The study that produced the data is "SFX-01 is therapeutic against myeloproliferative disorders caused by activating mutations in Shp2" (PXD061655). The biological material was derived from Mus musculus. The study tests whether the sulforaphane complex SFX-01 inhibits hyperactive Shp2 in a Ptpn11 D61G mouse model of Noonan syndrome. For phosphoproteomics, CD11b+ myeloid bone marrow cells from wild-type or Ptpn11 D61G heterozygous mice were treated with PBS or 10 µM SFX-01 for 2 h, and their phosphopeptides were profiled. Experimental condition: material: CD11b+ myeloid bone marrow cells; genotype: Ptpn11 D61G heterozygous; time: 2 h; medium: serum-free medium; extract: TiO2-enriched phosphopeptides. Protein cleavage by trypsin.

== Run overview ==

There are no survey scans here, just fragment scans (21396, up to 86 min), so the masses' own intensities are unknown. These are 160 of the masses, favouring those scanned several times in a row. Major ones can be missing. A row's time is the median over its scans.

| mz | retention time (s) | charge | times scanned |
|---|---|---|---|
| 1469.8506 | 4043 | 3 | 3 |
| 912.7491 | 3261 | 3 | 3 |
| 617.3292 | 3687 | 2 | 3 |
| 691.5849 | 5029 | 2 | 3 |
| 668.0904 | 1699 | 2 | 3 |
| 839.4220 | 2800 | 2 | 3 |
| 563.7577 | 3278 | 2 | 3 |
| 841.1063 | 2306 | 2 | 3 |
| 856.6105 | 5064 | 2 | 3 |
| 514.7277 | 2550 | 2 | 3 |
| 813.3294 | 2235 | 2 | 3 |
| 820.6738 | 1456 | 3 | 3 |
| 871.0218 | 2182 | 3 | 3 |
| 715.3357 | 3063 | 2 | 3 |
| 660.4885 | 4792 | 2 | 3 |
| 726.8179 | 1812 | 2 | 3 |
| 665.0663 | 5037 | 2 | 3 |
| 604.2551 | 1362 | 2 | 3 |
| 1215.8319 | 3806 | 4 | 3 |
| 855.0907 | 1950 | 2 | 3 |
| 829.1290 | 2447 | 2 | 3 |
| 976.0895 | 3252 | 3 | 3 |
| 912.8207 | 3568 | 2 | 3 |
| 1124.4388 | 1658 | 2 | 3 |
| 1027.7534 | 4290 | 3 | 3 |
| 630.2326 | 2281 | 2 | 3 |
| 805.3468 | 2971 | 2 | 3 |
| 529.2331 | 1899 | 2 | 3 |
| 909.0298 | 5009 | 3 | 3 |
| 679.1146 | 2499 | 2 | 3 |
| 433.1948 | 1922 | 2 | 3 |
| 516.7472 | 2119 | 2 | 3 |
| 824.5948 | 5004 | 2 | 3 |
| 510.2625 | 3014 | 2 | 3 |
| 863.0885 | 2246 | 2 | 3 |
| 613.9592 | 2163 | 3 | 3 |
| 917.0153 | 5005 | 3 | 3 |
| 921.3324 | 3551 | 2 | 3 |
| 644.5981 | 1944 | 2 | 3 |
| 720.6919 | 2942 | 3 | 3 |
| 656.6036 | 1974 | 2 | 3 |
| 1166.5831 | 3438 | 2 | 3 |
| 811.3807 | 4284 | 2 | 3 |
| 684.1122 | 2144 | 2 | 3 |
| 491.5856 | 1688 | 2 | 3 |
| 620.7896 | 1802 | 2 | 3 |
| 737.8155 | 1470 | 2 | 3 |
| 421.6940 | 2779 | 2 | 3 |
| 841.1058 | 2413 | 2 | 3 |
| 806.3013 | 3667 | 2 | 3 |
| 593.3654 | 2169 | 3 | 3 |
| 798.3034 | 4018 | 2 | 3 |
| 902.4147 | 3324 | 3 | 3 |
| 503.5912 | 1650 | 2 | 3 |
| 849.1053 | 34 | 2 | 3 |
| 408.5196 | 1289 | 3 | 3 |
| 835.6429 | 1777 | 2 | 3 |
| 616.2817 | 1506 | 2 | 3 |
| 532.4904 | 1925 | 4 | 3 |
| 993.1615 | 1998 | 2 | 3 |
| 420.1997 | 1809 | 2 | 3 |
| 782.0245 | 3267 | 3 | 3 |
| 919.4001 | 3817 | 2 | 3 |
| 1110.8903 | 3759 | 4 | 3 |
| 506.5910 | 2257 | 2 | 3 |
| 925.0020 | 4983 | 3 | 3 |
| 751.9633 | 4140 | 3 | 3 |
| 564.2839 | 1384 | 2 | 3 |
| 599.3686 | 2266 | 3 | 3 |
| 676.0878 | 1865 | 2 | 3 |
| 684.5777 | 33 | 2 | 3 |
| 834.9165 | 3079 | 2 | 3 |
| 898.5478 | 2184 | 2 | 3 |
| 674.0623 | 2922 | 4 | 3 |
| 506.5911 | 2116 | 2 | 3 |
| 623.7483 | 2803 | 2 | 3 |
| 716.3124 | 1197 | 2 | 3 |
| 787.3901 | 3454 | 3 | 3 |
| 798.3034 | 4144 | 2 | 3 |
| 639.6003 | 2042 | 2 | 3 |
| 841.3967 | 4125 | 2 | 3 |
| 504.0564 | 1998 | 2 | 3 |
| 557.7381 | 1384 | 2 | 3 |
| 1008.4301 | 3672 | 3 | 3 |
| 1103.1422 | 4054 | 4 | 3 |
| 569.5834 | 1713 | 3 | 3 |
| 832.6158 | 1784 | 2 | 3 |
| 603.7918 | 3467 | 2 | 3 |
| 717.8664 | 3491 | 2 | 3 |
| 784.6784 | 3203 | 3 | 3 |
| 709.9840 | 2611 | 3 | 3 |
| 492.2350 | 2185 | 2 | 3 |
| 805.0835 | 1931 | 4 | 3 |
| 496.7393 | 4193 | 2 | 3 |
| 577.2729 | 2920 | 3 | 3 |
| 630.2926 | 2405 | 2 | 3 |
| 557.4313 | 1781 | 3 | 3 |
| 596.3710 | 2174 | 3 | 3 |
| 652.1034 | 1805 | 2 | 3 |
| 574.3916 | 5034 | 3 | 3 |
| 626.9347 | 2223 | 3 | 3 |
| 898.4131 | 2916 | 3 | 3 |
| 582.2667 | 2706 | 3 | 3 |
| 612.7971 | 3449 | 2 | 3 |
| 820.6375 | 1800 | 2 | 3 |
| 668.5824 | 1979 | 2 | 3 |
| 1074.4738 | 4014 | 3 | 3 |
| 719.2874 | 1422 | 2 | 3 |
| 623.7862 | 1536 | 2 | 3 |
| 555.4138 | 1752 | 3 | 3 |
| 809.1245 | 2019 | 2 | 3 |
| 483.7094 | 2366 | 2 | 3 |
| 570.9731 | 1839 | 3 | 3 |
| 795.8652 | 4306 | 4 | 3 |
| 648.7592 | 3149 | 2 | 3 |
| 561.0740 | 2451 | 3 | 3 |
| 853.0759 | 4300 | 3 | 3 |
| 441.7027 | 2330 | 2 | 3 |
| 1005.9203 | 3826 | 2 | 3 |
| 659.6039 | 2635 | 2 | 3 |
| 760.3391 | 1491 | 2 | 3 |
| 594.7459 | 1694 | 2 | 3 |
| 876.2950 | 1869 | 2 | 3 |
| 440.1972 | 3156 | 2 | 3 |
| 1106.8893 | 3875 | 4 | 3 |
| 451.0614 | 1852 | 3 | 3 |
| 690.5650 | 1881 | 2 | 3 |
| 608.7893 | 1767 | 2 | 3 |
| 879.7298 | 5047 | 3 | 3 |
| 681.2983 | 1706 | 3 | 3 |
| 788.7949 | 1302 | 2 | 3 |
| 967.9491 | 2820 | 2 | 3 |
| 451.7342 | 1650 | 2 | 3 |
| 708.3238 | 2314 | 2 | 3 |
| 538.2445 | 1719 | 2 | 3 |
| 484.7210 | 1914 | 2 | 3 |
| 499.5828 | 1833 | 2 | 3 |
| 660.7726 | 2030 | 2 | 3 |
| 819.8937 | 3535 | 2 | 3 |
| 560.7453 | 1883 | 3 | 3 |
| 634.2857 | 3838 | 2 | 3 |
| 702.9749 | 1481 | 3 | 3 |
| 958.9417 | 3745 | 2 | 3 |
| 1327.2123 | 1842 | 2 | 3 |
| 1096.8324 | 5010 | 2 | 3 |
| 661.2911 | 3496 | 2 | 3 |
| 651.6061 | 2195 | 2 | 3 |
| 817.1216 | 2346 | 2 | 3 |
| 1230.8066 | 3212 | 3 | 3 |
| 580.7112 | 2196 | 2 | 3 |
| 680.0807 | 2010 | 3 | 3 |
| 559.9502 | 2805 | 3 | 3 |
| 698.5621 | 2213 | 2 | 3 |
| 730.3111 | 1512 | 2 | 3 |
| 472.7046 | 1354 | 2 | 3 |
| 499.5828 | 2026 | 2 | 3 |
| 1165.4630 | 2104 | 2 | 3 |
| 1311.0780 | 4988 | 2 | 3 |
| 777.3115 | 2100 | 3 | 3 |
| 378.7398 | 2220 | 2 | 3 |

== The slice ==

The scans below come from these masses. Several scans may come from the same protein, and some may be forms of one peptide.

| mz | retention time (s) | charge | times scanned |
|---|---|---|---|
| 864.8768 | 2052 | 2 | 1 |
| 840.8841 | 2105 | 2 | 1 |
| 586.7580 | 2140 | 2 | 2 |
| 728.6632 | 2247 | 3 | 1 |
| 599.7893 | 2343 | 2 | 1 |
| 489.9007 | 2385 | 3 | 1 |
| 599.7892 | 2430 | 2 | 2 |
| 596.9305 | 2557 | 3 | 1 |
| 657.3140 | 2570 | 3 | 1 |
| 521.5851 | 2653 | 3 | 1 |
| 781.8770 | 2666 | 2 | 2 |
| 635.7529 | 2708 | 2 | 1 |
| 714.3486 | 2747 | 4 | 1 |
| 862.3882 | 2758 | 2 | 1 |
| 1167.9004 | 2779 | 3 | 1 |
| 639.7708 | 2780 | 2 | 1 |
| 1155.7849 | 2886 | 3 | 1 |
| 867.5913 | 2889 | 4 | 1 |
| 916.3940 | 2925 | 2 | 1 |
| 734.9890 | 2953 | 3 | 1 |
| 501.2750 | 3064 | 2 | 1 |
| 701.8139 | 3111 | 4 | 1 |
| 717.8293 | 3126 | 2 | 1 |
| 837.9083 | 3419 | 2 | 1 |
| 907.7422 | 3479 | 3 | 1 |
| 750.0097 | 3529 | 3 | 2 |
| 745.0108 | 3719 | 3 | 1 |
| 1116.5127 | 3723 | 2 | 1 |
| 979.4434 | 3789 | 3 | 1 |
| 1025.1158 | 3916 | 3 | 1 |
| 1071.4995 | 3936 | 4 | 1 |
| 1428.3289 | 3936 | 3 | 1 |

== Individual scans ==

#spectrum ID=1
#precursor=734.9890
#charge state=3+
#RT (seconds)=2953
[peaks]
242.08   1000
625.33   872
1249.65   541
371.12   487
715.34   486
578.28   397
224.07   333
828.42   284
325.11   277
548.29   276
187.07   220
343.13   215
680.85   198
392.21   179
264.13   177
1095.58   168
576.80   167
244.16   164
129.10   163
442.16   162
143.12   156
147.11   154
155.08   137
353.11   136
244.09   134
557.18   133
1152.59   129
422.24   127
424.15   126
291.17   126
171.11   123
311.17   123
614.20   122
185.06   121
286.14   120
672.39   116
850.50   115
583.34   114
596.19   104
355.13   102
Sequences that fit: {"S[Phospho]DGEADGLEPGPGLLHGETGSK": 0.99}
Peaks accounted for:
y1-18: 129.10
int. GL-28: 143.12
y1: 147.11
int. PG: 155.08
int. GL: 171.11
b2-98: 185.06
int. GE: 187.07
b3-98: 242.08
int. ADG: 244.09
int. DGL: 286.14
y3: 291.17
b4-98: 371.12
y4: 392.21
int. PGPGL: 422.24
b5-98: 442.16
y11^2: 548.29
b6-98: 557.18
y12^2: 576.80
y6: 578.28
b7-98: 614.20
y13^2: 625.33
y14-18^2: 680.85
y7: 715.34
y8: 828.42
y11: 1095.58
y12: 1152.59
y13: 1249.65

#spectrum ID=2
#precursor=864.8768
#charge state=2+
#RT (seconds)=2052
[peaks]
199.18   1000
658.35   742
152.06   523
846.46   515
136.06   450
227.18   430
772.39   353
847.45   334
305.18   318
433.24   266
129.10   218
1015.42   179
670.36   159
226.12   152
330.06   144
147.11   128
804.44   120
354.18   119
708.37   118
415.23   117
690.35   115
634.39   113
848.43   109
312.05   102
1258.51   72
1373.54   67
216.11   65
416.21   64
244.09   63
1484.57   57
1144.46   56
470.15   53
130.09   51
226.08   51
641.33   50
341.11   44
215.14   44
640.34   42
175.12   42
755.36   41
Sequences that fit: {"LIEDNEY[Phospho]NPQQGTK": 0.99}
Peaks accounted for:
y1-18: 129.10
y1-17: 130.09
y1: 147.11
a2: 199.18
int. NE-18: 226.08
int. PQ: 226.12
b2: 227.18
int. NE: 244.09
y3: 305.18
int. PQQ: 354.18
y4-18: 415.23
y4-17: 416.21
y4: 433.24
y6-18: 640.34
y6-17: 641.33
y6: 658.35
y7-17: 755.36
y7: 772.39
y8: 1015.42
y9: 1144.46
y10: 1258.51
y11: 1373.54
y12-18: 1484.57

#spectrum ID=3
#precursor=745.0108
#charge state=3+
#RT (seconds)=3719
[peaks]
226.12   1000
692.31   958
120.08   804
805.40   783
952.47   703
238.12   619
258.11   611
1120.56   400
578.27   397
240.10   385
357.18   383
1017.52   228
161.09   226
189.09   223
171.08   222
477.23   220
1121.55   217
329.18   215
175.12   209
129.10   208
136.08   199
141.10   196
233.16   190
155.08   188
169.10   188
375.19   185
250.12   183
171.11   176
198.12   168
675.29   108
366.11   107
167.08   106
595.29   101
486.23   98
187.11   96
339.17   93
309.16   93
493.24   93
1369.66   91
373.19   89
Sequences that fit: {"TSSVFPQPTS[Phospho]PAFLNTGNMR picked at isotope +1": 0.95}
Peaks accounted for:
imm. F: 120.08
int. PA-28: 141.10
a2: 161.09
int. PA: 169.10
b2-18: 171.08
y1: 175.12
int. SV: 187.11
b2: 189.09
int. PQ-28: 198.12
int. PQ: 226.12
b3-18: 258.11
int. LNT: 329.18
b4-18: 357.18
int. PTS[Phospho]: 366.11
int. FPQ: 373.19
b4: 375.19
y4: 477.23
y5: 578.27
y11-98^2: 595.29
y6-17: 675.29
y6: 692.31
y7: 805.40
y8: 952.47
y10: 1120.56

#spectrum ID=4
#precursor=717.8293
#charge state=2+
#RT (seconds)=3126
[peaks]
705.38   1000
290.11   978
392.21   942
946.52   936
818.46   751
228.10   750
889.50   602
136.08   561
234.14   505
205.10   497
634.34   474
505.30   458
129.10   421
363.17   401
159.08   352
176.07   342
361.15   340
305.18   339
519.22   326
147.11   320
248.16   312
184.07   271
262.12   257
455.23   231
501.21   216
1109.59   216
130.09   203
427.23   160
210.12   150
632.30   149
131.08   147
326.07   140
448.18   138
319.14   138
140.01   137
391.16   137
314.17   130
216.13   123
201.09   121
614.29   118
Sequences that fit: {"TGS[Phospho]YGALAEISASK": 0.95}
Peaks accounted for:
y1-18: 129.10
y1-17: 130.09
a2: 131.08
imm. Y: 136.08
y1: 147.11
b2: 159.08
int. AE: 201.09
y2-18: 216.13
b3-98: 228.10
y2: 234.14
y3: 305.18
int. LAE: 314.17
b3: 326.07
b4-98: 391.16
y4: 392.21
b5-98: 448.18
y5: 505.30
b6-98: 519.22
b7-98: 632.30
y6: 634.34
y7: 705.38
y8: 818.46
y9: 889.50
y10: 946.52
y11: 1109.59

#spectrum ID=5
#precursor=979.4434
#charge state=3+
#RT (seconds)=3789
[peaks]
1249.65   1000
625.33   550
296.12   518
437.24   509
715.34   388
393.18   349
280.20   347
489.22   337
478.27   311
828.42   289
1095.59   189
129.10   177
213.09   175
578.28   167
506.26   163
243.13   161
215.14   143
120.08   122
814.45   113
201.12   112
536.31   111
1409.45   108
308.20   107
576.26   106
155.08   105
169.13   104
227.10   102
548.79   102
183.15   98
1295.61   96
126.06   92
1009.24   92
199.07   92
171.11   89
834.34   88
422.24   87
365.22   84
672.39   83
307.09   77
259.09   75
Relative to scan 1, this peptide measures about 733.36 Da heavier. Recurring here: that scan's y6, y7, y8, y11, y13 and y13^2.
Sequences that fit: {"[Gln->pyro-Glu]-QSPPLEVS[Phospho]DGEADGLEPGPGLLHGETGSK": 0.90}
Peaks accounted for:
y1-18: 129.10
int. PG: 155.08
int. GL: 171.11
b2: 199.07
int. LE-28: 215.14
int. EP: 227.10
int. LE: 243.13
b3: 296.12
int. PPL: 308.20
b4: 393.18
int. PGPGL: 422.24
int. PPLE: 437.24
a5: 478.27
b5: 506.26
int. PPLEV: 536.31
y6: 578.28
y13^2: 625.33
y7: 715.34
y8: 828.42
y11: 1095.59
y13: 1249.65

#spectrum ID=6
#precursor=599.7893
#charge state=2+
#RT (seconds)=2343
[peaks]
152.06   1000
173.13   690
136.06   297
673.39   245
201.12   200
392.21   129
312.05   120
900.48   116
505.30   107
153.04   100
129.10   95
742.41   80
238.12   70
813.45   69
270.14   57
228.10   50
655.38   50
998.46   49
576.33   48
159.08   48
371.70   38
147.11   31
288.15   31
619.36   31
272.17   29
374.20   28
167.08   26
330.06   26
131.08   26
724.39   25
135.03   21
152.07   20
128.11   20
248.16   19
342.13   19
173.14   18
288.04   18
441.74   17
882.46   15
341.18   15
Sequences that fit: {"SLSAS[Phospho]PALGSTK": 0.99}
Peaks accounted for:
y1-18: 129.10
int. SA-28: 131.08
y1: 147.11
int. SA: 159.08
a2: 173.13
b2: 201.12
y2: 248.16
b3-18: 270.14
b3: 288.15
b4-18: 341.18
y8-98^2: 371.70
y4-18: 374.20
y4: 392.21
y5: 505.30
y6: 576.33
y7-18: 655.38
y7: 673.39
y8-98: 742.41
y9-98: 813.45
y10-98: 900.48
y10: 998.46

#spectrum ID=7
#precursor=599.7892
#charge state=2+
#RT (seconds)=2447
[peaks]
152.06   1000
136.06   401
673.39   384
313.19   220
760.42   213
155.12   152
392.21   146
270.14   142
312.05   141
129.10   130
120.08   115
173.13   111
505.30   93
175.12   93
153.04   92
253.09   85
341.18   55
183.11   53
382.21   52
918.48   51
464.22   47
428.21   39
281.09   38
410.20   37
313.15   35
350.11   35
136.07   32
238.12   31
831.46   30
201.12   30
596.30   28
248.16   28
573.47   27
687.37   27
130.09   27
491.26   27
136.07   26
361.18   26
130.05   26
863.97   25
Same precursor as scan 6, but 2 min later. A modification may sit on another residue here, which would move the fragments between the two sites. Shared peaks include scan 6's y2, y4, y5 and y7.
Sequences that fit: {"S[Phospho]LSASPALGSTK": 0.98}
Peaks accounted for:
y1-18: 129.10
y1-17: 130.09
b2-98: 183.11
y2: 248.16
a2: 253.09
b3-98: 270.14
b2: 281.09
b4-98: 341.18
b3-18: 350.11
y4: 392.21
b5-98: 428.21
y5: 505.30
b7-98: 596.30
y7: 673.39
y8: 760.42
y9: 831.46
y10: 918.48

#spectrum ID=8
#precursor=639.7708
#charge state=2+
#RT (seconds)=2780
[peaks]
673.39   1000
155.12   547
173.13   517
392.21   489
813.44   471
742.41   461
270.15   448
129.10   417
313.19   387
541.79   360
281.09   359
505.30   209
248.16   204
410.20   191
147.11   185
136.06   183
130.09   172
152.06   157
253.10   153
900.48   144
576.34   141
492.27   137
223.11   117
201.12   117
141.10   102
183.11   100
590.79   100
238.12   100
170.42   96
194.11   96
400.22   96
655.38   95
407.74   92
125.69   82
Compared with scan 6, this peptide measures about 79.96 Da heavier. Recurring here: that scan's y1, y2, y4, y5 and y7. Moved by the same mass: scan 6's b2 to 281.09.
Sequences that fit: {"S[Phospho]LSAS[Phospho]PALGSTK": 0.98}
Peaks accounted for:
y1-18: 129.10
y1-17: 130.09
y1: 147.11
int. LS-28: 173.13
b2-98: 183.11
int. LS: 201.12
y2: 248.16
a2: 253.10
b3-98: 270.15
b2: 281.09
y4: 392.21
y5: 505.30
y7-18: 655.38
y7: 673.39
y8-98: 742.41
y9-98: 813.44
y10-98: 900.48

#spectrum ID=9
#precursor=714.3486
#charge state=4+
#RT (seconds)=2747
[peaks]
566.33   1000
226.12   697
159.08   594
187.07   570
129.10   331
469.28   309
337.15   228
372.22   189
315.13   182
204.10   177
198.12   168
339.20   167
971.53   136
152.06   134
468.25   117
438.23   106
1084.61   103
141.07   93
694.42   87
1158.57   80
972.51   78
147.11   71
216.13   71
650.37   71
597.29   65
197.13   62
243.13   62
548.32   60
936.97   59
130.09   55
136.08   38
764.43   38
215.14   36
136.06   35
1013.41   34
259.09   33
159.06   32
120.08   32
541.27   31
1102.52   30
Sequences that fit: {"DAQPQLEEADDDLDSKLNYKPPPQK": 0.99}
Peaks accounted for:
y1-18: 129.10
y1-17: 130.09
imm. Y: 136.08
y1: 147.11
a2: 159.08
b2: 187.07
int. QP-28: 198.12
int. LE-28: 215.14
int. SK: 216.13
int. QP: 226.12
int. LE: 243.13
int. EE: 259.09
b3: 315.13
y6-17^2: 339.20
y3: 372.22
int. PQLE: 468.25
y4: 469.28
y5: 566.33
int. PQLEE: 597.29
y11^2: 650.37
y6: 694.42
y13^2: 764.43
y16^2: 936.97
y8: 971.53
y9: 1084.61

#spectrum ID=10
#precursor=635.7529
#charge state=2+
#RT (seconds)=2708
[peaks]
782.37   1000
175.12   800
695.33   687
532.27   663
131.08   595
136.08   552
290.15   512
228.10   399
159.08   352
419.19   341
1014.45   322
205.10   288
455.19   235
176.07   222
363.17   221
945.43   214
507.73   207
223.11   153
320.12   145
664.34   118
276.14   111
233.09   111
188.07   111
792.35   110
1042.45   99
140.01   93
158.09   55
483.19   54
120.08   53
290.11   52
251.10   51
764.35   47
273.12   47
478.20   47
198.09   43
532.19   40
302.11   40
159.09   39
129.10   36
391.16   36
Sequences that fit: {"SAS[Phospho]YSYLEDR": 0.99}
Peaks accounted for:
a2: 131.08
imm. Y: 136.08
y1-17: 158.09
b2: 159.08
y1: 175.12
int. YS-28: 223.11
b3-98: 228.10
int. YS-18: 233.09
int. YS: 251.10
y2-17: 273.12
y2: 290.15
b4-98: 391.16
y3: 419.19
b5-98: 478.20
y8-98^2: 507.73
y4: 532.27
y5: 695.33
y6-18: 764.35
y6: 782.37
y7: 945.43
y8-98: 1014.45

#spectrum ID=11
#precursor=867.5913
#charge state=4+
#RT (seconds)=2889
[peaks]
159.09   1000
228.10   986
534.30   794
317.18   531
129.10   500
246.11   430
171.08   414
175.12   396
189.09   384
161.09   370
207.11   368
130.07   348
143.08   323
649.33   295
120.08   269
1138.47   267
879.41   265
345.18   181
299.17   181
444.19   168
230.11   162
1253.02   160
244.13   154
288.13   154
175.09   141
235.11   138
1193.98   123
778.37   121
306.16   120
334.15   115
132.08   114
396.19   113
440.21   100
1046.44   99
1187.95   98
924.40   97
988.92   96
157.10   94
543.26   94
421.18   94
Sequences that fit: {"STGVSFWTQDS[Phospho]DENEQERQS[Phospho]DTEDGSSKR picked at isotope +2": 0.35, "STGVSFWT[Phospho]QDSDENEQERQS[Phospho]DTEDGSSKR picked at isotope +2": 0.25, "STGVS[Phospho]FWTQDSDENEQERQS[Phospho]DTEDGSSKR picked at isotope +2": 0.20, "another sequence or form": 0.20}
The peaks do not settle the modification site.
Peaks accounted for, taking the likeliest candidate:
imm. F: 120.08
int. GV-28: 129.10
int. GV: 157.10
imm. W: 159.09
a2: 161.09
b2-18: 171.08
y1: 175.12
b2: 189.09
int. SF-28: 207.11
b3-18: 228.10
int. TQ: 230.11
int. SF: 235.11
int. GVS: 244.13
b3: 246.11
int. WT: 288.13
int. FW-28: 306.16
a4: 317.18
int. FW: 334.15
b4: 345.18
int. SFW: 421.18
y8^2: 440.21
y5: 534.30
y6: 649.33
y7: 778.37
y8: 879.41
y18-98^2: 1046.44

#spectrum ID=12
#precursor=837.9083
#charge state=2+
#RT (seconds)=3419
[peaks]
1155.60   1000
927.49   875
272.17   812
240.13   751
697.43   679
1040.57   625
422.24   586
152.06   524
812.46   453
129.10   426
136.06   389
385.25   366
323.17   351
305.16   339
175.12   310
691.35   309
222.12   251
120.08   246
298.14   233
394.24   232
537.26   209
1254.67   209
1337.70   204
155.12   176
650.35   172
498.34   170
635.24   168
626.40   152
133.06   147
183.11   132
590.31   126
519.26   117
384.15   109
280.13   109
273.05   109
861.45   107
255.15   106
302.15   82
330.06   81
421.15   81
Sequences that fit: {"[Gln->pyro-Glu]-QKT[Phospho]VDIDDAQILPR": 0.99}
Peaks accounted for:
y1: 175.12
b2-18: 222.12
b2: 240.13
y2-17: 255.15
y2: 272.17
b3-98: 323.17
y3: 385.25
b3: 421.15
b4-98: 422.24
y4: 498.34
b5-98: 537.26
y5: 626.40
b5: 635.24
b6-98: 650.35
y6: 697.43
y7: 812.46
y8: 927.49
y9: 1040.57
y10: 1155.60
y11: 1254.67
y12-98: 1337.70

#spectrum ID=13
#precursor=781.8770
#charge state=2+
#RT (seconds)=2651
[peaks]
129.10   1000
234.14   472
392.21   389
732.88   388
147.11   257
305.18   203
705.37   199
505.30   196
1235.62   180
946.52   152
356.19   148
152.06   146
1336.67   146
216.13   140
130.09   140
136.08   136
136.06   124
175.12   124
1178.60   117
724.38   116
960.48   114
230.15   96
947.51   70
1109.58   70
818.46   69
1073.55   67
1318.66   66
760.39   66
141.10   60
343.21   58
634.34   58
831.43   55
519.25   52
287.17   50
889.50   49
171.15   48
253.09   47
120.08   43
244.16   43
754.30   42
Relative to scan 4, this peptide measures about 128.10 Da heavier. Recurring here: scan 4's y4, y5, y6, y7, y8, y9, y10 and y11. Shifted by that mass: that scan's b2 to 287.17 (b3 here).
Sequences that fit: {"KTGS[Phospho]YGALAEISASK": 0.99}
Peaks accounted for:
y1-18: 129.10
y1-17: 130.09
imm. Y: 136.08
y1: 147.11
y2-18: 216.13
b2: 230.15
y2: 234.14
b3: 287.17
y3: 305.18
b4-98: 356.19
y4: 392.21
y5: 505.30
b5-98: 519.25
y6: 634.34
y7: 705.37
precursor-98^2: 732.88
b8-98: 760.39
y8: 818.46
b9-98: 831.43
y9: 889.50
y10: 946.52
b10-98: 960.48
b11-98: 1073.55
y11: 1109.58
y12-98: 1178.60
y13-98: 1235.62
b14-98: 1318.66
y14-98: 1336.67

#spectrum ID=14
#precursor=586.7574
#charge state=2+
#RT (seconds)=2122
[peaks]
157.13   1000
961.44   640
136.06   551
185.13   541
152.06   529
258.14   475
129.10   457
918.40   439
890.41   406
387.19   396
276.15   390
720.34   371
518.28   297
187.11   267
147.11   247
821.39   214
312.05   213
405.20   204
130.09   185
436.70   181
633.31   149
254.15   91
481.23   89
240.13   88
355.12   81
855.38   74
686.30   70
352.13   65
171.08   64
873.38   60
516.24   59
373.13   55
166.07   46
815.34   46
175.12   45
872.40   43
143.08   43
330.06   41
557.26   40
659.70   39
Sequences that fit: {"LAS[Phospho]TSDIEEK": 0.99}
Peaks accounted for:
y1-18: 129.10
y1-17: 130.09
y1: 147.11
a2: 157.13
b2: 185.13
b3-98: 254.15
y2-18: 258.14
y2: 276.15
b3: 352.13
y3-18: 387.19
y3: 405.20
y9-98^2: 481.23
y4: 518.28
b6-98: 557.26
y5: 633.31
y6: 720.34
y7: 821.39
y8-98: 890.41
y9-98: 961.44

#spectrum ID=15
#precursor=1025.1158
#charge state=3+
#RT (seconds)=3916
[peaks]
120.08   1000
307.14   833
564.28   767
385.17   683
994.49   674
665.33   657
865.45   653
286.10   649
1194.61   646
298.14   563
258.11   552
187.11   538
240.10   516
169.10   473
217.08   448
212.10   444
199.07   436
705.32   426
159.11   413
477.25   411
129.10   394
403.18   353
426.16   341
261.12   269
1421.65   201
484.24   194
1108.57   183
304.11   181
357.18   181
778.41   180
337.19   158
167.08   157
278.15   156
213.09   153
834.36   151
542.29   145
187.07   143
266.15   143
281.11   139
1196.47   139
Sequences that fit: {"VSESVADDS[Phospho]SSRDSFTQSLESLTSGLC[Carbamidomethyl]K picked at isotope +1": 0.25, "VSESVADDSSSRDS[Phospho]FTQSLESLTSGLC[Carbamidomethyl]K picked at isotope +1": 0.20, "VSESVADDSS[Phospho]SRDSFTQSLESLTSGLC[Carbamidomethyl]K picked at isotope +1": 0.15, "VSESVADDSSS[Phospho]RDSFTQSLESLTSGLC[Carbamidomethyl]K picked at isotope +1": 0.15, "another sequence or form": 0.25}
The peaks do not settle the modification site.
Peaks accounted for, taking the likeliest candidate:
imm. F: 120.08
y1-18: 129.10
a2: 159.11
b2-18: 169.10
int. AD: 187.07
b2: 187.11
int. SE-18: 199.07
int. SE: 217.08
int. SES-18: 286.10
b3-18: 298.14
int. SES: 304.11
y2: 307.14
b4-18: 385.17
b4: 403.18
y4: 477.25
b5-18: 484.24
y5: 564.28
y6: 665.33
y7: 778.41
y8: 865.45
y9: 994.49
y11: 1194.61

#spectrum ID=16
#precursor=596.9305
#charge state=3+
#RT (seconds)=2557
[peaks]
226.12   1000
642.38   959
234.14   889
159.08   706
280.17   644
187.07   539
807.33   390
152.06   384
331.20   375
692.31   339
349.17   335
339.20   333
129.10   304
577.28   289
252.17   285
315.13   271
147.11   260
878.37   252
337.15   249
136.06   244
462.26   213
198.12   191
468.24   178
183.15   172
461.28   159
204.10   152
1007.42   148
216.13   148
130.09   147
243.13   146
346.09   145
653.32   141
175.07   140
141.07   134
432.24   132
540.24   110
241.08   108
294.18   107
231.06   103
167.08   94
Against scan 9, this peptide measures about 1065.60 Da lighter. The peaks in common include scan 9's b2, b3 and y1.
Sequences that fit: {"DAQPQLEEADDDLDSK": 0.99}
Peaks accounted for:
y1-18: 129.10
y1-17: 130.09
y1: 147.11
a2: 159.08
b2: 187.07
int. QP-28: 198.12
y2-18: 216.13
int. QP: 226.12
int. DD: 231.06
y2: 234.14
int. LE: 243.13
b3: 315.13
int. PQL: 339.20
int. DDD: 346.09
y3: 349.17
y4: 462.26
int. PQLE: 468.24
b5: 540.24
y5: 577.28
b6: 653.32
y6: 692.31
y7: 807.33
y8: 878.37
y9: 1007.42

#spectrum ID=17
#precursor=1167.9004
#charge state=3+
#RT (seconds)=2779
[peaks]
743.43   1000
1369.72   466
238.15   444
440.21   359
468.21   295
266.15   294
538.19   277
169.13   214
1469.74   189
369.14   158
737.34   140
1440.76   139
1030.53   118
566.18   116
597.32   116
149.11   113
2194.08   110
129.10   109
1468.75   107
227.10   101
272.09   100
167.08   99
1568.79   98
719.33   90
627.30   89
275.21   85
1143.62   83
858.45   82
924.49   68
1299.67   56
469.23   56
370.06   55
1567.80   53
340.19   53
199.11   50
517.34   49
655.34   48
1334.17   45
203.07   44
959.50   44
Sequences that fit: {"SDS[Phospho]PVPTAPTSSGPKPSTTSVAPELATDPELEKK": 0.90}
Peaks accounted for:
y1-18: 129.10
int. PT: 199.11
b2: 203.07
int. PE: 227.10
b3-98: 272.09
y2: 275.21
int. PEL: 340.19
b4-98: 369.14
b3: 370.06
b5-98: 468.21
int. PELE: 469.23
y4: 517.34
a5: 538.19
b5: 566.18
int. PELEK: 597.32
int. PELATD: 627.30
b8-98: 737.34
y6: 743.43
y7: 858.45
y8: 959.50
y9: 1030.53
y10: 1143.62
y26^2: 1334.17
y12: 1369.72
y13: 1440.76
y29^2: 1468.75

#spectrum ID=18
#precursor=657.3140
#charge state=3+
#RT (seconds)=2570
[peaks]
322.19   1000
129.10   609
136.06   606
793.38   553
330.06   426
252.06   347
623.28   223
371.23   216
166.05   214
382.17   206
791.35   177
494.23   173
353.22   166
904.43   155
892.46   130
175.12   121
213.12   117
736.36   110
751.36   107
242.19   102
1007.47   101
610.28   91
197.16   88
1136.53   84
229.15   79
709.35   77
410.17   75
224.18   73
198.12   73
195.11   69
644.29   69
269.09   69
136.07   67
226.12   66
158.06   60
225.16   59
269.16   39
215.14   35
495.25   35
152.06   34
Sequences that fit: {"KLEPAS[Phospho]KEDVGLEGDFR": 0.99}
Peaks accounted for:
y1: 175.12
b2-18: 224.18
b2-17: 225.16
b2: 242.19
y2: 322.19
b3-18: 353.22
b3: 371.23
y4: 494.23
y5: 623.28
y6: 736.36
y14-98^2: 751.36
y14-18^2: 791.35
y7: 793.38
y8: 892.46
y9: 1007.47
y10: 1136.53

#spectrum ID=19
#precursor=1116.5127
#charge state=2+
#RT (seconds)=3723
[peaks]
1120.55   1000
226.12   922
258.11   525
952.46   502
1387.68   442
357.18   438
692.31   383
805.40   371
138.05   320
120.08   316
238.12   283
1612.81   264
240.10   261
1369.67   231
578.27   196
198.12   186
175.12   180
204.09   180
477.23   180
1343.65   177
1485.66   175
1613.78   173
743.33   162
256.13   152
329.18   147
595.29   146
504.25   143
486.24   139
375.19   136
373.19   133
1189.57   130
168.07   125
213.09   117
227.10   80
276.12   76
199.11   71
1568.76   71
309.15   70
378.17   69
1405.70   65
Sequences that fit: {"TSSVFPQPTS[Phospho]PAFLNTGNMR": 0.98}
Peaks accounted for:
imm. F: 120.08
y1: 175.12
int. PQ-28: 198.12
int. PT: 199.11
int. PQ: 226.12
b3-18: 258.11
b3: 276.12
int. LNT: 329.18
b4-18: 357.18
int. FPQ: 373.19
b4: 375.19
y4: 477.23
b5-18: 504.25
y5: 578.27
y11-98^2: 595.29
y6: 692.31
y13^2: 743.33
y7: 805.40
y8: 952.46
y10: 1120.55
y11-98: 1189.57
y13-98: 1387.68
y13: 1485.66

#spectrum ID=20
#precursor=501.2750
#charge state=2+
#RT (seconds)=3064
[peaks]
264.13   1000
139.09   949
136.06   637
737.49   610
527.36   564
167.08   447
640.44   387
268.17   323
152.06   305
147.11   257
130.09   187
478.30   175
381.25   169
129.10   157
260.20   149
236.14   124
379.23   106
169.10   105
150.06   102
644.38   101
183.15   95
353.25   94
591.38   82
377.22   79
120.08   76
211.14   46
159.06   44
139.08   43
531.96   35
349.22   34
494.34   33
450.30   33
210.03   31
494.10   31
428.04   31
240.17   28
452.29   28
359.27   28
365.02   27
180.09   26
Sequences that fit: {"S[Phospho]PPLPAVIK": 0.99}
Peaks accounted for:
y1-18: 129.10
y1-17: 130.09
y1: 147.11
b2-98: 167.08
int. PA: 169.10
int. PL-28: 183.15
int. PL: 211.14
y2: 260.20
b3-98: 264.13
int. PAV: 268.17
y3: 359.27
b4-98: 377.22
int. PLPA: 379.23
int. LPAV: 381.25
precursor-98^2: 452.29
int. PLPAV: 478.30
y5: 527.36
int. PLPAVI: 591.38
y6: 640.44
b7-98: 644.38
y7: 737.49

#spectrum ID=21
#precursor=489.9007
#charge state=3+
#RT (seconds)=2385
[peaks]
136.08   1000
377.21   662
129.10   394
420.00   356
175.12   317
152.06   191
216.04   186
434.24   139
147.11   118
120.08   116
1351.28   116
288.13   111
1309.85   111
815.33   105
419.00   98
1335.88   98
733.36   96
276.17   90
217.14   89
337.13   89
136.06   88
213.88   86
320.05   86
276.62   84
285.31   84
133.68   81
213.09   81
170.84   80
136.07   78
Sequences that fit: {"KLDTGGY[Phospho]YITTR": 0.65, "KLDTGGYY[Phospho]ITTR": 0.10, "KLDT[Phospho]GGYYITTR": 0.10, "another sequence or form": 0.15}
The peaks do not settle the modification site.
Peaks accounted for, taking the likeliest candidate:
imm. Y: 136.08
y1: 175.12
imm. Y(ph): 216.04
y2: 276.17
y3: 377.21
b7: 815.33

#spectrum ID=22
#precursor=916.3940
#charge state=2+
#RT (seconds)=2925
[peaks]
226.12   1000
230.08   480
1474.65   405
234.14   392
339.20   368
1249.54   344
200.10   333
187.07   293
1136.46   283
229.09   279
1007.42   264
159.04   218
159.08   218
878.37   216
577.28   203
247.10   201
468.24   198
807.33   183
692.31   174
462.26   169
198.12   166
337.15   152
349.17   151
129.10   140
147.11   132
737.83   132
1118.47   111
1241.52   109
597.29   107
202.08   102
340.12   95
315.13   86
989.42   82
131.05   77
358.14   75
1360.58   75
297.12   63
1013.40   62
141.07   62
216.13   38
Compared with scan 16, this peptide measures about 43.00 Da heavier. Shared peaks include scan 16's y2, y3, y4, y5, y6, y7, y8 and y9. Moved by the same mass: scan 16's b2 to 230.08, b3 to 358.14.
Sequences that fit: {"[Carbamyl]-DAQPQLEEADDDLDSK": 0.85, "another sequence or form": 0.15}
Peaks accounted for:
y1-18: 129.10
a1: 131.05
y1: 147.11
b1: 159.04
int. AD-28: 159.08
int. AD: 187.07
int. QP-28: 198.12
int. AQ: 200.10
a2: 202.08
y2-18: 216.13
int. QP: 226.12
b2: 230.08
y2: 234.14
int. PQL: 339.20
b3-18: 340.12
y3: 349.17
b3: 358.14
y4: 462.26
int. PQLE: 468.24
y5: 577.28
int. PQLEE: 597.29
y6: 692.31
y13^2: 737.83
y7: 807.33
y8: 878.37
y9: 1007.42
y10: 1136.46
y11: 1249.54
y12-17: 1360.58
y13: 1474.65

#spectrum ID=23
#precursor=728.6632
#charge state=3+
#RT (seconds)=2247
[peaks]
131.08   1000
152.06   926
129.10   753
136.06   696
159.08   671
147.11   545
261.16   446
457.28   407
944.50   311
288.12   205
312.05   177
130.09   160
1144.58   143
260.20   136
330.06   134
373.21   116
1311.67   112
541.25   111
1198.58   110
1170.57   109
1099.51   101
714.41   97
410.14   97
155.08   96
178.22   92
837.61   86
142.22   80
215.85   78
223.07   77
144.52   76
Sequences that fit: {"SAEES[Phospho]PSGTLEATEKEPVNK picked at isotope +1": 0.65, "SAEESPS[Phospho]GTLEATEKEPVNK picked at isotope +1": 0.20, "SAEESPSGT[Phospho]LEATEKEPVNK picked at isotope +1": 0.05}
The peaks do not settle the modification site.
Peaks accounted for, taking the likeliest candidate:
y1-18: 129.10
y1-17: 130.09
y2^2: 131.08
y1: 147.11
b2: 159.08
y2: 261.16
b3: 288.12
y4: 457.28
y6: 714.41
y8: 944.50
y10: 1144.58

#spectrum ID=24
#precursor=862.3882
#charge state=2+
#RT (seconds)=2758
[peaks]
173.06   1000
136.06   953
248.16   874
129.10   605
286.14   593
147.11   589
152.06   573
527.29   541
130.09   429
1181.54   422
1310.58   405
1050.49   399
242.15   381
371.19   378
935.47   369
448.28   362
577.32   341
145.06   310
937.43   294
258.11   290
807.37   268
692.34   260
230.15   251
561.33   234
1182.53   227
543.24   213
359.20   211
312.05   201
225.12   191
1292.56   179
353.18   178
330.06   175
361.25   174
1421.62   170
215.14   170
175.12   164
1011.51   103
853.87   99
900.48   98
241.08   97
Sequences that fit: {"[Carbamyl]-ELQEMDKDDESLTK": 0.90}
Peaks accounted for:
y1-18: 129.10
y1-17: 130.09
a1: 145.06
y1: 147.11
b1: 173.06
int. LT: 215.14
y2-18: 230.15
int. LQ: 242.15
y2: 248.16
int. QE: 258.11
b2: 286.14
int. LQE-18: 353.18
y3: 361.25
int. LQE: 371.19
y4: 448.28
b4: 543.24
y5: 577.32
y6: 692.34
y7: 807.37
precursor-17^2: 853.87
y8: 935.47
y9: 1050.49
y10: 1181.54
y11-18: 1292.56
y11: 1310.58
y12-17: 1421.62

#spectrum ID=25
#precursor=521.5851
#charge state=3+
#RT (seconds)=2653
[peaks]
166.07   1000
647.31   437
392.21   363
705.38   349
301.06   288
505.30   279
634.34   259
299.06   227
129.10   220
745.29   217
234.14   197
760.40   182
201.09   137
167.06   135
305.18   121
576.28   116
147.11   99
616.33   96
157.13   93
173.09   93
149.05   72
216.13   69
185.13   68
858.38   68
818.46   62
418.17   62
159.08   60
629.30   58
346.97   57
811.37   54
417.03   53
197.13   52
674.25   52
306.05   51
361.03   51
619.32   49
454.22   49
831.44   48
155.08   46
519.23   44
The same neutral mass as scan 13, at another charge and at about the same time. The peaks in common include scan 13's y1, y2, y3, y4, y5, y6, y7 and y8.
Sequences that fit: {"KTGS[Phospho]YGALAEISASK": 0.65, "KT[Phospho]GSYGALAEISASK": 0.30}
The peaks do not settle the modification site.
Peaks accounted for, taking the likeliest candidate:
y1-18: 129.10
y1: 147.11
int. AL-28: 157.13
int. TG: 159.08
int. AE-28: 173.09
int. AL: 185.13
int. AE: 201.09
y2-18: 216.13
y2: 234.14
y3: 305.18
y4: 392.21
y5: 505.30
b6-98: 576.28
y6-18: 616.33
y6: 634.34
b7-98: 647.31
b6: 674.25
y7: 705.38
b7: 745.29
b8-98: 760.40
y8: 818.46
b9-98: 831.44
b8: 858.38

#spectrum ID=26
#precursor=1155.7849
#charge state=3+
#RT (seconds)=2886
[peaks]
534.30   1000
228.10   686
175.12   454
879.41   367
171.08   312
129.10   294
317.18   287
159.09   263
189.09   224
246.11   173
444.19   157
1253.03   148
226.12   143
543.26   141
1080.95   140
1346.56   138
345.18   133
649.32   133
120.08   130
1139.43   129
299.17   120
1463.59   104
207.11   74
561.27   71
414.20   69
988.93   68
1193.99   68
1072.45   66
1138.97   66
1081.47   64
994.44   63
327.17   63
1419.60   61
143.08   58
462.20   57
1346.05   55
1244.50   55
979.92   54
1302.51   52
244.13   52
Sequences that fit: {"STGVSFWT[Phospho]QDS[Phospho]DENEQERQSDTEDGSSKR": 0.20, "STGVSFWT[Phospho]QDSDENEQERQS[Phospho]DTEDGSSKR": 0.20, "STGVS[Phospho]FWTQDS[Phospho]DENEQERQSDTEDGSSKR": 0.15, "STGVS[Phospho]FWTQDSDENEQERQS[Phospho]DTEDGSSKR": 0.15, "another sequence or form": 0.30}
The peaks do not settle the modification site.
Peaks accounted for, taking the likeliest candidate:
imm. F: 120.08
imm. W: 159.09
b2-18: 171.08
y1: 175.12
b2: 189.09
int. GVS-18: 226.12
b3-18: 228.10
int. GVS: 244.13
b3: 246.11
a4: 317.18
b4-18: 327.17
b4: 345.18
b5-18: 414.20
y5: 534.30
b6-18: 561.27
y6: 649.32
y8: 879.41
y17-18^2: 988.93
y9: 994.44
y10: 1081.47

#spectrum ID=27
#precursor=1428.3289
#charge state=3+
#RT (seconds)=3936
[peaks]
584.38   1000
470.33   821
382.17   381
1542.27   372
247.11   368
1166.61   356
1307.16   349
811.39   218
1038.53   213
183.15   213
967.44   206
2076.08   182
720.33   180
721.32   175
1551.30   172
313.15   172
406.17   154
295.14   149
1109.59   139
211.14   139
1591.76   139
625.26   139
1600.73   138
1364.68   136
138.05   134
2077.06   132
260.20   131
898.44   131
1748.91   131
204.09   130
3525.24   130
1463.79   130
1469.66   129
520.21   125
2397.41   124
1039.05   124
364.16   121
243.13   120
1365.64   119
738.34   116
Sequences that fit: {"SSS[Phospho]PTNSLTQPIEMPTLSSS[Phospho]PTEERPTVGPGQQDNPLLK picked at isotope +2": 0.15, "SSS[Phospho]PTNSLTQPIEMPTLS[Phospho]SSPTEERPTVGPGQQDNPLLK picked at isotope +2": 0.05, "S[Phospho]SSPTNSLTQPIEMPTLSSS[Phospho]PTEERPTVGPGQQDNPLLK picked at isotope +2": 0.05, "another sequence or form": 0.75}
The peaks do not settle the modification site.
Peaks accounted for, taking the likeliest candidate:
int. PI-28: 183.15
int. PI: 211.14
int. IE: 243.13
y2: 260.20
int. PTN-18: 295.14
int. PTN: 313.15
y4: 470.33
y5: 584.38
y19^2: 1038.53
y10: 1109.59
y11: 1166.61
y25^2: 1364.68
y14: 1463.79
y28-18^2: 1542.27
y16: 1748.91
y19: 2076.08

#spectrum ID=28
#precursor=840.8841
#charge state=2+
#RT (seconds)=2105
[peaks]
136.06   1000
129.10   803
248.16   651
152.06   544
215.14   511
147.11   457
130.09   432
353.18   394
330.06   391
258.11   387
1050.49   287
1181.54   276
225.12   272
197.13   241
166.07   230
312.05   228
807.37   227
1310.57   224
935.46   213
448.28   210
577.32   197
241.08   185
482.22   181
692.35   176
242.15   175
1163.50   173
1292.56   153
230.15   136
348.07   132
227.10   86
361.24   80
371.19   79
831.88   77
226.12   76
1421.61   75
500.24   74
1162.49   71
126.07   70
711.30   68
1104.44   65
Against scan 24, this peptide measures about 43.01 Da lighter. Shared peaks include scan 24's y4, y5, y6, y7, y8, y9, y10 and y11. Moved by the same mass: scan 24's b4 to 500.24.
Sequences that fit: {"ELQEMDKDDESLTK": 0.99}
Peaks accounted for:
y1-18: 129.10
y1-17: 130.09
y1: 147.11
a2: 215.14
b2-18: 225.12
y2-18: 230.15
int. LQ: 242.15
y2: 248.16
int. QE: 258.11
b3-18: 353.18
y3: 361.24
b3: 371.19
y4: 448.28
b4-18: 482.22
b4: 500.24
y5: 577.32
y6: 692.35
y12-17^2: 711.30
y7: 807.37
precursor-18^2: 831.88
y8: 935.46
y9: 1050.49
b9: 1104.44
y10: 1181.54
y11-18: 1292.56
y11: 1310.57
y12-17: 1421.61

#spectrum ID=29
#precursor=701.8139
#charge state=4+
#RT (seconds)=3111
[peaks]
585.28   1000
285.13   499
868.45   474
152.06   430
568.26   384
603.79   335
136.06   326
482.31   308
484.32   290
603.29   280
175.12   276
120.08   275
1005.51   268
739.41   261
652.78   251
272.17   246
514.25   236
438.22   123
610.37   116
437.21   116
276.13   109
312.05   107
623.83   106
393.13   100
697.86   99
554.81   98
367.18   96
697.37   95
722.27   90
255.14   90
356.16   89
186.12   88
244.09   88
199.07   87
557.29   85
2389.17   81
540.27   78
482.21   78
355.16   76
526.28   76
Sequences that fit: {"HFS[Phospho]QSEDTGNEVFGALHEEQPLPR": 0.35, "HFSQS[Phospho]EDTGNEVFGALHEEQPLPR": 0.35, "HFSQSEDT[Phospho]GNEVFGALHEEQPLPR": 0.15}
The peaks do not settle the modification site.
Peaks accounted for, taking the likeliest candidate:
imm. F: 120.08
y1: 175.12
y2-17: 255.14
y2: 272.17
int. FGA: 276.13
b2: 285.13
int. EQP: 355.16
b4-98: 482.21
y4: 482.31
y5: 610.37
y11^2: 623.83
y12^2: 697.37
y12^2 iso1: 697.86
y6: 739.41
y7: 868.45
y8: 1005.51

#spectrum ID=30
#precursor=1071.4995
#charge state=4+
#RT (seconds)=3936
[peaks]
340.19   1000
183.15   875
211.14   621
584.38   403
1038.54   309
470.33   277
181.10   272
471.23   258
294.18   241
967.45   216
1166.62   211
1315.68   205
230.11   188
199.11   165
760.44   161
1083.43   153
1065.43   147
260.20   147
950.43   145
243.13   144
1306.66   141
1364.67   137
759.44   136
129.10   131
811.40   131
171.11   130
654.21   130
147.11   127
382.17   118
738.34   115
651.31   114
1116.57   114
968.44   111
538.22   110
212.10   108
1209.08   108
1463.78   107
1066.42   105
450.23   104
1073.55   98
Sequences that fit: {"SSS[Phospho]PTNSLTQPIEMPTLSSS[Phospho]PTEERPTVGPGQQDNPLLK picked at isotope +2": 0.40, "SS[Phospho]SPTNSLTQPIEMPTLSSS[Phospho]PTEERPTVGPGQQDNPLLK picked at isotope +2": 0.10, "SSSPTNS[Phospho]LTQPIEMPTLSSS[Phospho]PTEERPTVGPGQQDNPLLK picked at isotope +2": 0.10, "SSS[Phospho]PTNSLTQPIEMPTLSS[Phospho]SPTEERPTVGPGQQDNPLLK picked at isotope +2": 0.05, "another sequence or form": 0.35}
The peaks do not settle the modification site.
Peaks accounted for, taking the likeliest candidate:
y1-18: 129.10
y1: 147.11
int. GPG: 212.10
y2: 260.20
int. PIE: 340.19
y4: 470.33
int. PIEM: 471.23
y5: 584.38
b6: 654.21
y19^2: 1038.54
b10-18: 1065.43
b10-17: 1066.42
b10: 1083.43
y21-98^2: 1116.57
y11: 1166.62
y22^2: 1209.08
y25-98^2: 1315.68
y25^2: 1364.67
y14: 1463.78

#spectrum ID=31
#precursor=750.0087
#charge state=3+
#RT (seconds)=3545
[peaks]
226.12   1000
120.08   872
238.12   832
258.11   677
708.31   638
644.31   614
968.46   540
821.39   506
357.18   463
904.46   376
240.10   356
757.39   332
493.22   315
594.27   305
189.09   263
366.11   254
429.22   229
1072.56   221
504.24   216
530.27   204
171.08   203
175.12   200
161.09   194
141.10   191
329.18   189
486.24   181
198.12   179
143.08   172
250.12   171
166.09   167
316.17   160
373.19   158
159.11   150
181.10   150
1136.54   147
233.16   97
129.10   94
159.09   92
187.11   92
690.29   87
Relative to scan 19, this peptide measures about 15.99 Da heavier. Recurring here: scan 19's y1. Shifted by that mass: scan 19's y4 to 493.22, y5 to 594.27, y6 to 708.31, y7 to 821.39, y8 to 968.46.
Sequences that fit: {"TSSVFPQPTS[Phospho]PAFLNTGNM[Oxidation]R": 0.55, "TSS[Phospho]VFPQPTSPAFLNTGNM[Oxidation]R": 0.20, "TSSVFPQPT[Phospho]SPAFLNTGNM[Oxidation]R": 0.05, "another sequence or form": 0.20}
The peaks do not settle the modification site.
Peaks accounted for, taking the likeliest candidate:
imm. F: 120.08
int. SV-28: 159.11
a2: 161.09
b2-18: 171.08
y1: 175.12
int. SV: 187.11
b2: 189.09
int. PQ-28: 198.12
int. PQ: 226.12
b3-18: 258.11
int. PAF: 316.17
int. LNT: 329.18
b4-18: 357.18
int. PTS[Phospho]: 366.11
int. FPQ: 373.19
y4-64: 429.22
y4: 493.22
b5-18: 504.24
y5-64: 530.27
y5: 594.27
y6-64: 644.31
y6-18: 690.29
y6: 708.31
y7-64: 757.39
y7: 821.39
y8-64: 904.46
y8: 968.46
y10-64: 1072.56
y10: 1136.54

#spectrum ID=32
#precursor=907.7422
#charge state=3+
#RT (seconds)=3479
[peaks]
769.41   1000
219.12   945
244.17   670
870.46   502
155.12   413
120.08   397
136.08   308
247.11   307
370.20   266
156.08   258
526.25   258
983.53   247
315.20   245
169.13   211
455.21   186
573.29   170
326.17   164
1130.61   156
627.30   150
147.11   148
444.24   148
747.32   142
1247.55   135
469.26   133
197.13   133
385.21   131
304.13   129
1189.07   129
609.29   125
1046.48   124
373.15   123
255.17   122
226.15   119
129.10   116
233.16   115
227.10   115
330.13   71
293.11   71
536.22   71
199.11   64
Sequences that fit: {"M[Oxidation]VGS[Phospho]YGPRPEEYEFLTPVEEAPK": 0.98}
Peaks accounted for:
imm. F: 120.08
y1-18: 129.10
imm. Y: 136.08
y1: 147.11
int. PV-28: 169.13
int. PV: 197.13
int. TP: 199.11
a2: 219.12
y2-18: 226.15
int. PE: 227.10
y2: 244.17
b2: 247.11
int. EY: 293.11
b3: 304.13
y3: 315.20
int. PVE: 326.17
int. EEA: 330.13
b4-98: 373.15
y7^2: 385.21
y4: 444.24
int. PVEE: 455.21
int. PVEEA: 526.25
b5-98: 536.22
y5: 573.29
b13-98^2: 747.32
y7: 769.41
y8: 870.46
y9: 983.53
y10: 1130.61
y21-98^2: 1189.07

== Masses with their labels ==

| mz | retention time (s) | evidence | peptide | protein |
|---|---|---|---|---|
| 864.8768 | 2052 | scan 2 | LIEDNEY[Phospho]NPQQGTK | Fgr |
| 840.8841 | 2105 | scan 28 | ELQEMDKDDESLTK | Arhgdib |
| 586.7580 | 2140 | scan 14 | LAS[Phospho]TSDIEEK | Ppp1r12a |
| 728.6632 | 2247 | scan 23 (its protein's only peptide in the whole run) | SAEES[Phospho]PSGTLEATEKEPVNK picked at isotope +1 (site uncertain) | Znf638 (rests on one peptide) |
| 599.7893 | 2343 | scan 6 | SLSAS[Phospho]PALGSTK | Nadk |
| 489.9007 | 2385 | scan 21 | KLDTGGY[Phospho]YITTR (uncertain) | Fgr, if the peptide is right |
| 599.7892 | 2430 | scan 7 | S[Phospho]LSASPALGSTK | Nadk |
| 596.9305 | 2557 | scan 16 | DAQPQLEEADDDLDSK | Arhgdib |
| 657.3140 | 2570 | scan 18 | KLEPAS[Phospho]KEDVGLEGDFR | Fgr |
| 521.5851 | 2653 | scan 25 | KTGS[Phospho]YGALAEISASK (site uncertain) | Ppp1r12a |
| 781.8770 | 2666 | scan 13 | KTGS[Phospho]YGALAEISASK | Ppp1r12a |
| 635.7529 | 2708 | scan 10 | SAS[Phospho]YSYLEDR | Ppp1r12a |
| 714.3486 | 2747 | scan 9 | DAQPQLEEADDDLDSKLNYKPPPQK | Arhgdib |
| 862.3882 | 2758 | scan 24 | [Carbamyl]-ELQEMDKDDESLTK | Arhgdib |
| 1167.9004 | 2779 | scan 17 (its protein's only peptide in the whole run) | SDS[Phospho]PVPTAPTSSGPKPSTTSVAPELATDPELEKK | Mettl3 (rests on one peptide) |
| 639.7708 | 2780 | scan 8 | S[Phospho]LSAS[Phospho]PALGSTK | Nadk |
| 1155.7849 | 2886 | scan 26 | STGVSFWT[Phospho]QDS[Phospho]DENEQERQSDTEDGSSKR (only a guess) | Ppp1r12a, if the peptide is right |
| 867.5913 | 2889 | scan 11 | STGVSFWTQDS[Phospho]DENEQERQS[Phospho]DTEDGSSKR picked at isotope +2 (only a guess) | Ppp1r12a, if the peptide is right |
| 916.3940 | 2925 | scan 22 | [Carbamyl]-DAQPQLEEADDDLDSK | Arhgdib |
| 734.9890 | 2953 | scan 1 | S[Phospho]DGEADGLEPGPGLLHGETGSK | Spi1 |
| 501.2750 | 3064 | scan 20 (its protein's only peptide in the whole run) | S[Phospho]PPLPAVIK | Morc2a (rests on one peptide) |
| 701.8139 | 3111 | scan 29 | HFS[Phospho]QSEDTGNEVFGALHEEQPLPR (site uncertain) | Ralgapa1 |
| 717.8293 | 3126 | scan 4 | TGS[Phospho]YGALAEISASK | Ppp1r12a |
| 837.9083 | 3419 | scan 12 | [Gln->pyro-Glu]-QKT[Phospho]VDIDDAQILPR | Ralgapa1 |
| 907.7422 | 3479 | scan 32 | M[Oxidation]VGS[Phospho]YGPRPEEYEFLTPVEEAPK | Arhgdib |
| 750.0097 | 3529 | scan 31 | TSSVFPQPTS[Phospho]PAFLNTGNM[Oxidation]R (site uncertain) | Fgr |
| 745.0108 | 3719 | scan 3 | TSSVFPQPTS[Phospho]PAFLNTGNMR picked at isotope +1 | Fgr |
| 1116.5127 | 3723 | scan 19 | TSSVFPQPTS[Phospho]PAFLNTGNMR | Fgr |
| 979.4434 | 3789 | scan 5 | [Gln->pyro-Glu]-QSPPLEVS[Phospho]DGEADGLEPGPGLLHGETGSK | Spi1 |
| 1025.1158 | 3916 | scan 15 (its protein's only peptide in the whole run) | VSESVADDS[Phospho]SSRDSFTQSLESLTSGLC[Carbamidomethyl]K picked at isotope +1 (only a guess) | Kdm3b, if the peptide is right (rests on one peptide) |
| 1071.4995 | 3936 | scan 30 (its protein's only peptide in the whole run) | SSS[Phospho]PTNSLTQPIEMPTLSSS[Phospho]PTEERPTVGPGQQDNPLLK picked at isotope +2 (only a guess) | Kdm3b, if the peptide is right (rests on one peptide) |
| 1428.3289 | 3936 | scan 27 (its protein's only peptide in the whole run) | SSS[Phospho]PTNSLTQPIEMPTLSSS[Phospho]PTEERPTVGPGQQDNPLLK picked at isotope +2 (only a guess) | Kdm3b, if the peptide is right (rests on one peptide) |

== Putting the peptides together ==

- Scans 1 and 5: 2 peptides of Transcription factor PU.1 (Spi1, P17433). These scans cover residues 141-169 of its 272 residues.
- Scans 2, 3, 18, 19 and 31: 3 peptides of Tyrosine-protein kinase Fgr (Fgr, P14234). These scans cover residues 8-24, 41-60 and 394-407 of its 517 residues. Scan 21 may belong here too.
- Scans 4, 10, 13, 14 and 25: 4 peptides of Protein phosphatase 1 regulatory subunit 12A (Ppp1r12a, Q9DBR7). These scans cover residues 442-456, 505-514 and 907-916 of its 1029 residues. Scans 11 and 26 may belong here too.
- Scans 9, 16, 22, 24, 28 and 32: 4 peptides of Rho GDP-dissociation inhibitor 2 (Arhgdib, Q61599). These scans cover residues 5-29, 33-46 and 141-163 of its 200 residues.
- Scans 12 and 29: 2 peptides of Ral GTPase-activating protein subunit alpha-1 (Ralgapa1, Q6GYP7). These scans cover residues 751-764 and 770-793 of its 2035 residues.